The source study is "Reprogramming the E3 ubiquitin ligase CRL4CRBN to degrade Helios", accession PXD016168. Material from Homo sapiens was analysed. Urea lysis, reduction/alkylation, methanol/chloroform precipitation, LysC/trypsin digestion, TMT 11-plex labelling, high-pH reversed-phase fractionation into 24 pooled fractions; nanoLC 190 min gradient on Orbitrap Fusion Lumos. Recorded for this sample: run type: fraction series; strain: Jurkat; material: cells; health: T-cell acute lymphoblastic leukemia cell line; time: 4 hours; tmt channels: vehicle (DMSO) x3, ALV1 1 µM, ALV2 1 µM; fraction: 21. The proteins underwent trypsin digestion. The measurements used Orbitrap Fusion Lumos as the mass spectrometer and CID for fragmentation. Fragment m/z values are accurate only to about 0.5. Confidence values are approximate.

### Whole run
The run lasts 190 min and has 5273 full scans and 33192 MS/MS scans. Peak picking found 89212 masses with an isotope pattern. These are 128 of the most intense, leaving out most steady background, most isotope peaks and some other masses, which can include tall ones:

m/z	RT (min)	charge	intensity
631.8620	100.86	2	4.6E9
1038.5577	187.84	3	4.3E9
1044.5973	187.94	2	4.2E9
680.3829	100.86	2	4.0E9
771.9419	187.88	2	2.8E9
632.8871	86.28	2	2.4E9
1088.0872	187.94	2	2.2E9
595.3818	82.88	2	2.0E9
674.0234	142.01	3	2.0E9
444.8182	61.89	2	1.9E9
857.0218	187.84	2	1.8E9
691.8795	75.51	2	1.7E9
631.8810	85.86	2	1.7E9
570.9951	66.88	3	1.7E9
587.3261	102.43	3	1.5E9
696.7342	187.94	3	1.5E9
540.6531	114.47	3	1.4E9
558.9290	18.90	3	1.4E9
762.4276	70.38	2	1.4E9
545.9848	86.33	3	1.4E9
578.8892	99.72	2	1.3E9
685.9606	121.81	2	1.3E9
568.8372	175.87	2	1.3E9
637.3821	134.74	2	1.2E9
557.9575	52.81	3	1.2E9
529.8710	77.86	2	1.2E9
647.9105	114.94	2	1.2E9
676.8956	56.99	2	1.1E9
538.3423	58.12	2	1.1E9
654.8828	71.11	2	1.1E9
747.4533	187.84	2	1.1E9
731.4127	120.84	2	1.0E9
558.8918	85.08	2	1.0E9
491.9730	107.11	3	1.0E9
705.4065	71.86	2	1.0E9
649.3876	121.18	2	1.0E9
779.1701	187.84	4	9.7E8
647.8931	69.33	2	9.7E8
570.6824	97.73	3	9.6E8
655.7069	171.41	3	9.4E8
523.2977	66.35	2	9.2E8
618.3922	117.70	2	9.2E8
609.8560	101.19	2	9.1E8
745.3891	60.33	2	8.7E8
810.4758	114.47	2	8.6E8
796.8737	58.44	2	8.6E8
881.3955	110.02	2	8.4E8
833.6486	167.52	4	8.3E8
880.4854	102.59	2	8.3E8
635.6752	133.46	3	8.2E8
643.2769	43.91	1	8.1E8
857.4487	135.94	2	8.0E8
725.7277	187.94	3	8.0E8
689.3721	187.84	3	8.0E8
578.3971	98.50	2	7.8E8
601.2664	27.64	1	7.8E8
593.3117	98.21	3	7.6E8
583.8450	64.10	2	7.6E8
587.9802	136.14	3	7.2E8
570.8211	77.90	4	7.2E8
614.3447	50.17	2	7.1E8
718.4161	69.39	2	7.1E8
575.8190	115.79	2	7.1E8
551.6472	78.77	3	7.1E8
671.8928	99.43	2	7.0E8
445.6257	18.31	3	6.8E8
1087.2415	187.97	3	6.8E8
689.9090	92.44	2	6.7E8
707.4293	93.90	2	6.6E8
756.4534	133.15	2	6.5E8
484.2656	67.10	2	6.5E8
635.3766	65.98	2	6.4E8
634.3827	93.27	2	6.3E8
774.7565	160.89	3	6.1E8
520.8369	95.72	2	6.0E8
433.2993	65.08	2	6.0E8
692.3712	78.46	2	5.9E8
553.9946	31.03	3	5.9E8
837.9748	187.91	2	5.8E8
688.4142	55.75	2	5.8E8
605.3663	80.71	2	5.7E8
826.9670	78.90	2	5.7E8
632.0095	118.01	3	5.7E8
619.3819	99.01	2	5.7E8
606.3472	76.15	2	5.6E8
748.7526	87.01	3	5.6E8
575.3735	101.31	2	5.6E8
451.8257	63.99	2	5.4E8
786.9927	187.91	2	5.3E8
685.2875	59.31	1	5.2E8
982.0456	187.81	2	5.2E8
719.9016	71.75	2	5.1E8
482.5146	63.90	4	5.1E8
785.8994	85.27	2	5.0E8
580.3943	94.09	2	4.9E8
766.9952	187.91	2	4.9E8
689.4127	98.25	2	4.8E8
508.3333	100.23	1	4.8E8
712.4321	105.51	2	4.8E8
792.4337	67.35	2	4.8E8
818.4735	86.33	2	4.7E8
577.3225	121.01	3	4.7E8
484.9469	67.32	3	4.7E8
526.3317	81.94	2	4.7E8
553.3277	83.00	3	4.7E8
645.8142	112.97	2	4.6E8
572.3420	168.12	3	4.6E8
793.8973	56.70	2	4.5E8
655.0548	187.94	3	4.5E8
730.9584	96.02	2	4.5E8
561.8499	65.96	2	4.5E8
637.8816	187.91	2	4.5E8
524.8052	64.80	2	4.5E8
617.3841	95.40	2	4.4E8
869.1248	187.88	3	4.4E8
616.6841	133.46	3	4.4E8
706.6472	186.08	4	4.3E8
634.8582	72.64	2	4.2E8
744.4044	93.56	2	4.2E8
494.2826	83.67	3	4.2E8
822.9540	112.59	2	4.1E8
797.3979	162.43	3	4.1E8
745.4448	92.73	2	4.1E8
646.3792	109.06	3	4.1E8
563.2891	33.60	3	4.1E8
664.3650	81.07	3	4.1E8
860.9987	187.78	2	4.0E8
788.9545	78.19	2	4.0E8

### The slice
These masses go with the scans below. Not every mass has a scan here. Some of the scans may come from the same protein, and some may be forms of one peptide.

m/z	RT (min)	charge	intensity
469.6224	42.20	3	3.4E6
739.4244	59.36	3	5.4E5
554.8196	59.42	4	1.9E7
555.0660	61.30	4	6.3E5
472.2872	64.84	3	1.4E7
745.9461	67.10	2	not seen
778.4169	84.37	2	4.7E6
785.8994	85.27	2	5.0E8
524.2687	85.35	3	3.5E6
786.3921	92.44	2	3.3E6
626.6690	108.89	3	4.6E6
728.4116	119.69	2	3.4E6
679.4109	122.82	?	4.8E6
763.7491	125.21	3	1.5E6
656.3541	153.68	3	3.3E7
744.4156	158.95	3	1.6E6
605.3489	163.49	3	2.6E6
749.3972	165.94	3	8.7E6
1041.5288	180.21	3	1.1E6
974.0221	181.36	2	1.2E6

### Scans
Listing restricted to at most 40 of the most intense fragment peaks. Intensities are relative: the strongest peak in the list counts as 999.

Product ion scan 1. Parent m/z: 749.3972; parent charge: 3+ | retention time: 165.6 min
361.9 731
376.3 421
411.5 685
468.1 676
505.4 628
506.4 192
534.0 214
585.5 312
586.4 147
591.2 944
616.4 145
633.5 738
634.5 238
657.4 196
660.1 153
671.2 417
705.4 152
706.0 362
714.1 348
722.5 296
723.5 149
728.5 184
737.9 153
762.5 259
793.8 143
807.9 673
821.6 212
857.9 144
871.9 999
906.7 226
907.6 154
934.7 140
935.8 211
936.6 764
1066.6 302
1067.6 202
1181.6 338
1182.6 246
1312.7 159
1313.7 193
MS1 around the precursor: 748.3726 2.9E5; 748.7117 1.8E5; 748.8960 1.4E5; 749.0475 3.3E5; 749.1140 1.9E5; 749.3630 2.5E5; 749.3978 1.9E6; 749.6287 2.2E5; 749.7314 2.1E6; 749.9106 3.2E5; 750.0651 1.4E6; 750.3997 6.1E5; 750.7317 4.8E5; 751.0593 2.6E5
Likeliest peptide: [+229.1629]-EIIHVLMDC[+57.0215]C[+57.0215]LQEK[+229.1629] - very strong
Identified fragments:
871.9  b12²⁺
591.2  b8²⁺ or y7²⁺
633.5  y3
361.9  b4²⁺
411.5  b5²⁺
468.1  b6²⁺
505.4  y2
376.3  y1
671.2  b9²⁺
1181.6  y7
585.5  b3
1066.6  y6
722.5  b4
1182.6  y7 M+1
634.5  y3 M+1
906.7  y5 or a6
821.6  b5
935.8  y13-H2O²⁺ or b13²⁺
1067.6  y6 M+1
506.4  y2 M+1
728.5  y4-H2O
1312.7  y8
723.5  b4 M+1
586.4  b3 M+1
616.4  y3-NH3
934.7  b6

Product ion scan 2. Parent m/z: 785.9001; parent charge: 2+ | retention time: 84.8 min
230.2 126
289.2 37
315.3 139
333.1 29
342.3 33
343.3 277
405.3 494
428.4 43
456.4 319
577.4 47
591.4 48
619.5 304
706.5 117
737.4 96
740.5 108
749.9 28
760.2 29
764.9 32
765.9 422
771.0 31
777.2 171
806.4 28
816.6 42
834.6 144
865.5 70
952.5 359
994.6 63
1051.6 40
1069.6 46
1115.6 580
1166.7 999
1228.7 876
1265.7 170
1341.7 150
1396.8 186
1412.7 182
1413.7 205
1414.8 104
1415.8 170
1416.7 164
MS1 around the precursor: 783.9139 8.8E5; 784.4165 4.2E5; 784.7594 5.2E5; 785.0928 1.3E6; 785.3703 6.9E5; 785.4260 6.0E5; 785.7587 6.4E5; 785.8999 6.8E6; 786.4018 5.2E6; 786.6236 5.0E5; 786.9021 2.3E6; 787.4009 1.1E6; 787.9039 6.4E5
Likeliest peptide: [+229.1629]-ILYSQC[+57.0215]GDVMR - very strong
Identified fragments:
1166.7  b8
1228.7  y10
1115.6  y9
405.3  y3
952.5  y8
456.4  b2
619.5  b3
343.3  b1
1396.8  b10
777.2  precursor-H2O²⁺
1265.7  b9
834.6  b5
315.3  a1
706.5  b4
737.4  y6
865.5  y7
994.6  b6
591.4  a3
577.4  y5
428.4  a2
816.6  b5-H2O
1051.6  b7

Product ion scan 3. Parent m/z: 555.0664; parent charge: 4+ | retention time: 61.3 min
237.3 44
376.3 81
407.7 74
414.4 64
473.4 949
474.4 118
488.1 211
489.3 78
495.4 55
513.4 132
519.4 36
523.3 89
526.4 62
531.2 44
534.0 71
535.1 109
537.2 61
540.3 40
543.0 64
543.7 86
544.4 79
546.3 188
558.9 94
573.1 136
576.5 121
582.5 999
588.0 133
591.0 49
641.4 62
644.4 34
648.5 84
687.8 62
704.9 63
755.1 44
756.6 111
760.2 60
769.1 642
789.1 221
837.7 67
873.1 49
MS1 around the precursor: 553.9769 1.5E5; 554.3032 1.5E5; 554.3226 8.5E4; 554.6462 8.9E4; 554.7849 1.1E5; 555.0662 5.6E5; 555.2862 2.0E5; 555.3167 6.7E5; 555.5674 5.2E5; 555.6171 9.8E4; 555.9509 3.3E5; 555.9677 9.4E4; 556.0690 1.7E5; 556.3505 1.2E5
Likeliest peptide: [+229.1629]-LAVQN[+0.9840]SSLHDIQHAPK[+229.1629] - strong
Identified fragments:
582.5  b14³⁺ or b9-NH3²⁺
473.4  y2
769.1  b12²⁺
789.1  y12²⁺
488.1  y11³⁺
588.0  y8²⁺
513.4  b3
474.4  y2 M+1
756.6  b5
558.9  b13³⁺
648.5  b10²⁺
376.3  y1
544.4  y3
837.7  b13²⁺
414.4  b2
704.9  b11²⁺
641.4  b4
495.4  b3-H2O
591.0  b9²⁺
873.1  b14²⁺
237.3  y2²⁺
519.4  y7²⁺
644.4  y9²⁺

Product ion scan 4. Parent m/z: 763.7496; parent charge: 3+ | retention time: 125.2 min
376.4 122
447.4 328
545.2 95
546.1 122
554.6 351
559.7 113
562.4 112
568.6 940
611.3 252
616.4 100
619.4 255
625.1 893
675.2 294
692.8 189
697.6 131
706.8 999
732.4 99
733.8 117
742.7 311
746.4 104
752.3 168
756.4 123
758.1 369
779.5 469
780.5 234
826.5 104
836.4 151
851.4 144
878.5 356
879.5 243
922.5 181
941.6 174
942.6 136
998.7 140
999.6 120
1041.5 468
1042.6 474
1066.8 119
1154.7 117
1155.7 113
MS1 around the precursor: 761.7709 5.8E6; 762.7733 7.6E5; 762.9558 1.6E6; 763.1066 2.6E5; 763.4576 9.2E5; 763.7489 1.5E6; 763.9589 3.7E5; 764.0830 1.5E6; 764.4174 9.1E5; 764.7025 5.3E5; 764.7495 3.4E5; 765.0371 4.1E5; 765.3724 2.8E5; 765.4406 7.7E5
Likeliest peptide: [+229.1629]-ILLQEN[+0.9840]GHIYVC[+57.0215]GDAK[+229.1629] - very strong
Identified fragments:
706.8  b10²⁺
568.6  b8²⁺
625.1  b9²⁺
779.5  y5
1041.5  y7
758.1  precursor-H2O³⁺
878.5  y6
447.4  y2
675.2  y10²⁺
619.4  y4
879.5  y6 M+1
780.5  y5 M+1
922.5  b14²⁺
941.6  b6
836.4  b12²⁺
998.7  b7
697.6  b4 or b10-H2O²⁺
756.4  b11²⁺
376.4  y1
1154.7  y8
562.4  y3
826.5  b5
732.4  y11²⁺

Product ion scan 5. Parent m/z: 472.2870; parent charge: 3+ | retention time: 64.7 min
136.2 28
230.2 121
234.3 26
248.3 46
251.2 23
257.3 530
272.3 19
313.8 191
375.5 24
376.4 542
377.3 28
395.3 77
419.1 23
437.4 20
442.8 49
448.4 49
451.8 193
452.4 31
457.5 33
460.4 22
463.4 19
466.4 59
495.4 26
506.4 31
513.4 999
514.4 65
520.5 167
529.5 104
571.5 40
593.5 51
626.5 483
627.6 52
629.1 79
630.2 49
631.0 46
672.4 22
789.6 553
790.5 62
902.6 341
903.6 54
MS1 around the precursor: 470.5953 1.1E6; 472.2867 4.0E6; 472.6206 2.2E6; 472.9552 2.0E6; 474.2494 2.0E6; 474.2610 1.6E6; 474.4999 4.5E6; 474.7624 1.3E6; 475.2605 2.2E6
Likeliest peptide: [+229.1629]-PGELYIHK[+229.1629] - very strong
Identified fragments:
513.4  y2 or b3
789.6  y4 or b5
376.4  y1
257.3  y2²⁺ or b3²⁺
626.5  y3 or b4
902.6  y5 or b6
451.8  b6²⁺ or y5²⁺
313.8  b4²⁺ or y3²⁺
520.5  b7²⁺
377.3  y1 M+1
136.2  imm. Y

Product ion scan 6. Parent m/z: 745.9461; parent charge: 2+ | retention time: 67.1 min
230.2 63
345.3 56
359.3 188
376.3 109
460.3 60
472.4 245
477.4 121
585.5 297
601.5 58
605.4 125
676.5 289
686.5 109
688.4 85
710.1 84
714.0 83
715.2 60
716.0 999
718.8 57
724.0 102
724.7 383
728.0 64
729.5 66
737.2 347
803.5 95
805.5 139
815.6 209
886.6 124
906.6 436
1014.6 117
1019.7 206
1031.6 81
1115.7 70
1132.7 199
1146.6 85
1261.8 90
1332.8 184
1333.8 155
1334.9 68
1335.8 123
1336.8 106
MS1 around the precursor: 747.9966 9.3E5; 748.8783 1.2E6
Likeliest peptide: [+229.1629]-ELITEAQTK[+229.1629] - very strong
Identified fragments:
906.6  y6
737.2  precursor-H2O²⁺
585.5  b3
676.5  y4
472.4  b2
815.6  b5
1019.7  y7
1132.7  y8
359.3  b1
805.5  y5
605.4  y3
886.6  b6
477.4  y2
1014.6  b7
686.5  b4
376.3  y1
460.3  y2-NH3

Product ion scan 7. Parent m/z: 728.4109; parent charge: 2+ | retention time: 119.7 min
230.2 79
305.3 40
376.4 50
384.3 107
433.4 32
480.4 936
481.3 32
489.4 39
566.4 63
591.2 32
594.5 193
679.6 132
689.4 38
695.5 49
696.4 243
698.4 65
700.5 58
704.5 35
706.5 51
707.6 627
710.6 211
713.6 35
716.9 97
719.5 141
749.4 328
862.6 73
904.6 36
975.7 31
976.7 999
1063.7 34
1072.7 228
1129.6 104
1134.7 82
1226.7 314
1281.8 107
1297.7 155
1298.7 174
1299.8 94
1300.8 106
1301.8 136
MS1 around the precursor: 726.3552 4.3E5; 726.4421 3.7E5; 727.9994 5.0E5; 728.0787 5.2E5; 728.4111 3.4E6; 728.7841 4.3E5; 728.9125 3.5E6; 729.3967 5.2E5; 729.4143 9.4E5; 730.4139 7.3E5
Likeliest peptide: [+229.1629]-PGPLLPGDSAFR - very strong
Identified fragments:
976.7  b8
480.4  y4
707.6  b5
749.4  y7
1072.7  y10
594.5  b4
719.5  precursor-H2O²⁺
679.6  a5
384.3  b2
1281.8  b11
1129.6  y11
1134.7  b10
862.6  y8
566.4  a4
376.4  y3-NH3
305.3  y2-NH3
689.4  b5-H2O
1063.7  b9
975.7  y9

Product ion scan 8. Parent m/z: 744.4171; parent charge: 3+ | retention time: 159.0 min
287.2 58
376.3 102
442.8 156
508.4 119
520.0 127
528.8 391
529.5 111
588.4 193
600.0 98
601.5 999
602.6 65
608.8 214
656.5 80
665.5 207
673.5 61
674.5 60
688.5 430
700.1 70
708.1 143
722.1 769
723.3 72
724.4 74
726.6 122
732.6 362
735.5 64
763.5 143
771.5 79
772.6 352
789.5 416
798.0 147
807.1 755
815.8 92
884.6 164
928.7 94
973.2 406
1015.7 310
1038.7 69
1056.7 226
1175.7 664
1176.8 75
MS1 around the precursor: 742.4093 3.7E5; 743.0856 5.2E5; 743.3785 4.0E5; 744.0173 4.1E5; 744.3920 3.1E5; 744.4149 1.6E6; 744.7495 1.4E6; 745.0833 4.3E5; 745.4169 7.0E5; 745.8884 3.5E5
Likeliest peptide: [+229.1629]-VLSGANIMC[+57.0215]PGLTSPGAK[+229.1629] - very strong
Identified fragments:
601.5  y4
722.1  b12²⁺
807.1  b14-H2O²⁺
1175.7  b9
688.5  y5
789.5  y6
528.8  y9²⁺
772.6  b13²⁺
1015.7  b8
1056.7  y9
608.8  y10²⁺
665.5  b11²⁺ or y11-H2O²⁺
588.4  b9²⁺
884.6  b7
763.5  b13-H2O²⁺
520.0  y9-H2O²⁺
508.4  b8²⁺
529.5  b3
376.3  y1
600.0  y10-H2O²⁺
928.7  b17²⁺
815.8  b14²⁺
656.5  b11-H2O²⁺
1176.8  b9 M+1
1038.7  y9-H2O
602.6  y4 M+1

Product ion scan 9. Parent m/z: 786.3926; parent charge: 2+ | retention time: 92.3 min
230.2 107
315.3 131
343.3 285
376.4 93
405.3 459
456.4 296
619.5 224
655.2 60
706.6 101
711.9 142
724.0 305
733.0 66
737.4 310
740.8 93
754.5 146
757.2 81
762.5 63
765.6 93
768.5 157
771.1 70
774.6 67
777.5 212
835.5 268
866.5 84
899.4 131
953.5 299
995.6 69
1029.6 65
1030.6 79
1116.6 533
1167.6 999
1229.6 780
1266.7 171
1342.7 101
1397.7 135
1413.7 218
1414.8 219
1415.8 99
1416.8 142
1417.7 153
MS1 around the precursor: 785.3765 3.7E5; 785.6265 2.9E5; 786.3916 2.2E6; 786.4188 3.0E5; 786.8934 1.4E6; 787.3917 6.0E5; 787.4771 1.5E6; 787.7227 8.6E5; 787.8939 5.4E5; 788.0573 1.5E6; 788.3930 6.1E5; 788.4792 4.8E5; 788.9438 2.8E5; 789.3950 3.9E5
Relative to scan 2, this peptide measures about 0.99 Da heavier. Recurring here: scan 2's b1, b2, b3, b4, y3 and y6.
Likeliest peptide: [+229.1629]-ILYSQ[+0.9840]C[+57.0215]GDVMR - very strong
Identified fragments:
1167.6  b8
1229.6  y10
1116.6  y9
405.3  y3
737.4  y6
953.5  y8
456.4  b2
343.3  b1
835.5  b5
619.5  b3
777.5  precursor-H2O²⁺
1266.7  b9
1397.7  b10
315.3  a1
706.6  b4
866.5  y7
995.6  b6

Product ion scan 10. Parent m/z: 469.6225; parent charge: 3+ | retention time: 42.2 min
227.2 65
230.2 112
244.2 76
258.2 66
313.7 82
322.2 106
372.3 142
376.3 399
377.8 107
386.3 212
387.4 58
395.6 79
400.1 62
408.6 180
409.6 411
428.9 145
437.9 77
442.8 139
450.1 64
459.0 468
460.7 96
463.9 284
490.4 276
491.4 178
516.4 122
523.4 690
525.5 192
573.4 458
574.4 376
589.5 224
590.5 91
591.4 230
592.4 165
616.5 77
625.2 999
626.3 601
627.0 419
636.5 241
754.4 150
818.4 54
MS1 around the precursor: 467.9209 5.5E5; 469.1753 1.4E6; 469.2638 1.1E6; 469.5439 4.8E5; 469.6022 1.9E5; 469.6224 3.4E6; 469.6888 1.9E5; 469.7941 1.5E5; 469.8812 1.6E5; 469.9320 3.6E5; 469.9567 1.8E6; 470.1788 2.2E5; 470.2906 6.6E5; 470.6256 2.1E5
Likeliest peptide: [+229.1629]-REQQLFK[+229.1629] - very strong
Identified fragments:
523.4  y2
376.3  y1
463.9  precursor-H2O³⁺
636.5  y3
386.3  b1 or b4²⁺
442.8  b5²⁺
516.4  b6²⁺
322.2  b3²⁺
437.9  y5-H2O²⁺
258.2  b2²⁺

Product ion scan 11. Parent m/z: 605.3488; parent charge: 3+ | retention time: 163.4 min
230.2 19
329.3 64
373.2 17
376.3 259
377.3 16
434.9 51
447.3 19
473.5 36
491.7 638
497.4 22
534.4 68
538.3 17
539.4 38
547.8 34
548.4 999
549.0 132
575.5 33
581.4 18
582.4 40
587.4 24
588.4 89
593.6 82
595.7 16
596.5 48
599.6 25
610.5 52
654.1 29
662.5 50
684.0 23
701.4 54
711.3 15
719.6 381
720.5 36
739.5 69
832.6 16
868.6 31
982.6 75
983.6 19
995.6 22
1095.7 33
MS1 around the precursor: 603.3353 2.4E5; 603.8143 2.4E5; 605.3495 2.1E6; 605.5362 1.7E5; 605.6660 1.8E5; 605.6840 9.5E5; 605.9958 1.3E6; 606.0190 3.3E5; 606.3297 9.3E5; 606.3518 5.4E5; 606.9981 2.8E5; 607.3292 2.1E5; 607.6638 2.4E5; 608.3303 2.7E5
Likeliest peptide: [+229.1629]-VPAIEENLLDDK[+229.1629] - very strong
Identified fragments:
548.4  b8²⁺
491.7  b7²⁺
719.6  y4
376.3  y1
588.4  y3-H2O
982.6  b7
739.5  b5
329.3  b1
701.4  y4-H2O
610.5  b4
434.9  b6²⁺
662.5  b10²⁺
539.4  b8-H2O²⁺
720.5  y4 M+1
1095.7  b8
868.6  b6
497.4  b3
983.6  b7 M+1
377.3  y1 M+1

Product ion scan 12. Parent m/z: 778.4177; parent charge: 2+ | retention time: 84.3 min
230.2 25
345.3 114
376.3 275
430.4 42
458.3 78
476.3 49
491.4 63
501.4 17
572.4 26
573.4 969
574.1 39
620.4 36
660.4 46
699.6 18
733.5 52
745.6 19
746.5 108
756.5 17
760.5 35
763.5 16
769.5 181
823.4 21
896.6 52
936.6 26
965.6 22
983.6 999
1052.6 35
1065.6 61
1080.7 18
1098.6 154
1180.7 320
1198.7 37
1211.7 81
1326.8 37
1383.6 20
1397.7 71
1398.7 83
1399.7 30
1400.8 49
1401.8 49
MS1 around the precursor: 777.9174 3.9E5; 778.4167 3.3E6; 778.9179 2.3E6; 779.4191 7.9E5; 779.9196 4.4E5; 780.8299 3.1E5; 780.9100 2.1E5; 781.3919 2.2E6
Likeliest peptide: [+229.1629]-DLN[+0.9840]SYLEDK[+229.1629] - very strong
Identified fragments:
983.6  y6
573.4  b3
1180.7  b8
376.3  y1
769.5  precursor-H2O²⁺
1098.6  y7
345.3  b1
1211.7  y8
458.3  b2
491.4  y2
1065.6  b7
896.6  y5
733.5  y4
660.4  b4
430.4  a2
620.4  y3
936.6  b6
965.6  y6-H2O
823.4  b5
1080.7  y7-H2O

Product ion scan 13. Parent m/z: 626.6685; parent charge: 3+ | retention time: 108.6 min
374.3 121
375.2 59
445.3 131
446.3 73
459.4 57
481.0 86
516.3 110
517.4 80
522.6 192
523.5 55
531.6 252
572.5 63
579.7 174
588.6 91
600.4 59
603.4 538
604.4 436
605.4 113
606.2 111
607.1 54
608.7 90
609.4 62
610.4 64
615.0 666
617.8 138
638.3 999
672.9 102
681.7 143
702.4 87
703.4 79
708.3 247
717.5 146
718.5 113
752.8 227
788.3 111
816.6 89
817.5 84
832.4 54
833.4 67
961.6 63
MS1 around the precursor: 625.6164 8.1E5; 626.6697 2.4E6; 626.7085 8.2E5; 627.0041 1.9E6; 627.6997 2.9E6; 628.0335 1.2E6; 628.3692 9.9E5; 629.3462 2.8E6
Likeliest peptide: [+229.1629]-N[+0.9840]FILDQTNVSAAAQR - strong
Identified fragments:
638.3  b9²⁺
603.4  y6
717.5  b11²⁺
445.3  y4
374.3  y3
516.3  y5
672.9  b10-H2O²⁺
816.6  y8
702.4  y7
833.4  b5
961.6  b6
459.4  y9²⁺

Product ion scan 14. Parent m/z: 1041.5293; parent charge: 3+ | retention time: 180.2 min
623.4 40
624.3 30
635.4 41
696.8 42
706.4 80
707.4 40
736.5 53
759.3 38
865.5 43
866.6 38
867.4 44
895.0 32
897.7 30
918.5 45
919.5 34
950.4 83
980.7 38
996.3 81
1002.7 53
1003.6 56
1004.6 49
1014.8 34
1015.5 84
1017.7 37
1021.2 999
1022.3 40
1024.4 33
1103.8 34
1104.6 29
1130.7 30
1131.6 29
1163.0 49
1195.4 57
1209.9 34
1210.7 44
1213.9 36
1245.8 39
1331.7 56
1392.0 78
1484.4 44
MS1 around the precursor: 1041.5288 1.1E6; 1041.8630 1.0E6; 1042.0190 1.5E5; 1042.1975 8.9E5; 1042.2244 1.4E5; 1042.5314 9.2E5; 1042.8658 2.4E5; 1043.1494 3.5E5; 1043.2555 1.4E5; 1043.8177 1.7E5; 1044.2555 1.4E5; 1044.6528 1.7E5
Likeliest peptide: [+229.1629]-IYEAPDVM[+15.9949]NLSQWSLQHEISC[+57.0215]K[+229.1629] - very strong
Identified fragments:
706.4  b4
1002.7  y6
736.5  y4
918.5  b6
865.5  y5
635.4  b3
623.4  y3
707.4  b4 M+1
1017.7  b7
1130.7  y7

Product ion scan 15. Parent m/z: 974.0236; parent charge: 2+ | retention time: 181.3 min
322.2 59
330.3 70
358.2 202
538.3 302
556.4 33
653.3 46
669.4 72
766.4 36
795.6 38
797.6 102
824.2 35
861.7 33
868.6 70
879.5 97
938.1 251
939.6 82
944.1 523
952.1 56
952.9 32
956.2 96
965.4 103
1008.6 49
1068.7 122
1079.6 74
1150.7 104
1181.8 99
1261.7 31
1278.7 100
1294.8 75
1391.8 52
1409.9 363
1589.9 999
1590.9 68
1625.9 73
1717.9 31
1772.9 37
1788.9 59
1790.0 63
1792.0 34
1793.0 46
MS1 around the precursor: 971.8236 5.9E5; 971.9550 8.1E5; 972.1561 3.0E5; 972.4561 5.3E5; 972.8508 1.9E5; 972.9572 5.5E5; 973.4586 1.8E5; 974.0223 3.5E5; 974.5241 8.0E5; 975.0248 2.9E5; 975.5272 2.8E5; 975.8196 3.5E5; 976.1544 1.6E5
Likeliest peptide: [+229.1629]-QPTLQAAELIDSEFR - very strong
Identified fragments:
1589.9  y14
1409.9  b11
538.3  y4
358.2  b1
1068.7  b8
1150.7  y10
965.4  precursor-H2O²⁺
797.6  b5
1278.7  y11
1181.8  b9
879.5  y7
939.6  b7
1294.8  b10
1079.6  y9
1625.9  b13
669.4  b4
330.3  a1
868.6  b6
1590.9  y14 M+1
322.2  y2
1008.6  y8
653.3  y5
795.6  y14²⁺
1772.9  b14
766.4  y6
556.4  b3
1261.7  y11-NH3

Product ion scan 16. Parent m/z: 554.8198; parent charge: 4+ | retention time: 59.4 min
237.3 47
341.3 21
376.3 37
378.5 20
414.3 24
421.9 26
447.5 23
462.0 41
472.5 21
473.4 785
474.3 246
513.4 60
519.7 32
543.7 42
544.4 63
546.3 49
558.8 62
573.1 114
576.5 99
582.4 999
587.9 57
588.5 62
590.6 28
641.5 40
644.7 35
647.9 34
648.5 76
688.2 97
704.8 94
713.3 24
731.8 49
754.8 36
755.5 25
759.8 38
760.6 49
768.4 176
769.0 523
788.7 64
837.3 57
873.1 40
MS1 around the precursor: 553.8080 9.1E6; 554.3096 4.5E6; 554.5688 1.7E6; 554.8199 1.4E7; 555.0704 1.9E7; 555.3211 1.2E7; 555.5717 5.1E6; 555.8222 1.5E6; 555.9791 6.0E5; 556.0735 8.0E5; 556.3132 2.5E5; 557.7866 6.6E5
Against scan 3, this peptide measures about 0.99 Da lighter. Shared peaks include that scan's b9²⁺, b11²⁺, y1, y2, y3, y8²⁺, y9²⁺ and y12²⁺.
Likeliest peptide: [+229.1629]-LAVQNSSLHDIQHAPK[+229.1629] - very strong
Identified fragments:
582.4  b14³⁺
473.4  y2
474.3  y2 M+1
768.4  b12²⁺
688.2  y10²⁺
704.8  b11²⁺
788.7  y12²⁺
544.4  y3
513.4  b3
587.9  y8²⁺
641.5  b4
376.3  y1
644.7  y9²⁺
647.9  b10²⁺
590.6  b9²⁺
755.5  b5
414.3  b2

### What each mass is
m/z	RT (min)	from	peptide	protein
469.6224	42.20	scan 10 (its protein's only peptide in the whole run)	[+229.1629]-REQQLFK[+229.1629]	KPNA6 (rests on one peptide)
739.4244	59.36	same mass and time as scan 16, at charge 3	[+229.1629]-LAVQNSSLHDIQHAPK[+229.1629]	BTAF1
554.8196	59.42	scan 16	[+229.1629]-LAVQNSSLHDIQHAPK[+229.1629]	BTAF1
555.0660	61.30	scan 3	[+229.1629]-LAVQN[+0.9840]SSLHDIQHAPK[+229.1629]	BTAF1
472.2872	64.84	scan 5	[+229.1629]-PGELYIHK[+229.1629]	NNT
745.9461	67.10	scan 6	[+229.1629]-ELITEAQTK[+229.1629]	NOM1
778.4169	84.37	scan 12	[+229.1629]-DLN[+0.9840]SYLEDK[+229.1629]	EEF1E1
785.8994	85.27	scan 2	[+229.1629]-ILYSQC[+57.0215]GDVMR	MYL6 (or a close relative)
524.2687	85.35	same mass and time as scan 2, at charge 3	[+229.1629]-ILYSQC[+57.0215]GDVMR	MYL6 (or a close relative)
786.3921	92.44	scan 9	[+229.1629]-ILYSQ[+0.9840]C[+57.0215]GDVMR	MYL6 (or a close relative)
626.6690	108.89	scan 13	[+229.1629]-N[+0.9840]FILDQTNVSAAAQR	HNRNPU
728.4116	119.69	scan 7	[+229.1629]-PGPLLPGDSAFR	POLG2
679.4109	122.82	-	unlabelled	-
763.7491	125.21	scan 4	[+229.1629]-ILLQEN[+0.9840]GHIYVC[+57.0215]GDAK[+229.1629]	MTRR
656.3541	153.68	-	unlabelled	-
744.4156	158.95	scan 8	[+229.1629]-VLSGANIMC[+57.0215]PGLTSPGAK[+229.1629]	MCTS1 (or a close relative)
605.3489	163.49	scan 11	[+229.1629]-VPAIEENLLDDK[+229.1629]	CRTC2
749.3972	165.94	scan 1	[+229.1629]-EIIHVLMDC[+57.0215]C[+57.0215]LQEK[+229.1629]	NOM1
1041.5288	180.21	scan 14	[+229.1629]-IYEAPDVM[+15.9949]NLSQWSLQHEISC[+57.0215]K[+229.1629]	SEH1L
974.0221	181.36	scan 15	[+229.1629]-QPTLQAAELIDSEFR	BTAF1

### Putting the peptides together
- Scans 1 and 6: 2 peptides of Nucleolar MIF4G domain-containing protein 1 (NOM1, Q5C9Z4). These scans cover residues 523-531 and 688-701 of its 860 residues.
- Scans 3, 15 and 16: 2 peptides of TATA-binding protein-associated factor 172 (BTAF1, O14981). These scans cover residues 187-201 and 1600-1615 of its 1849 residues.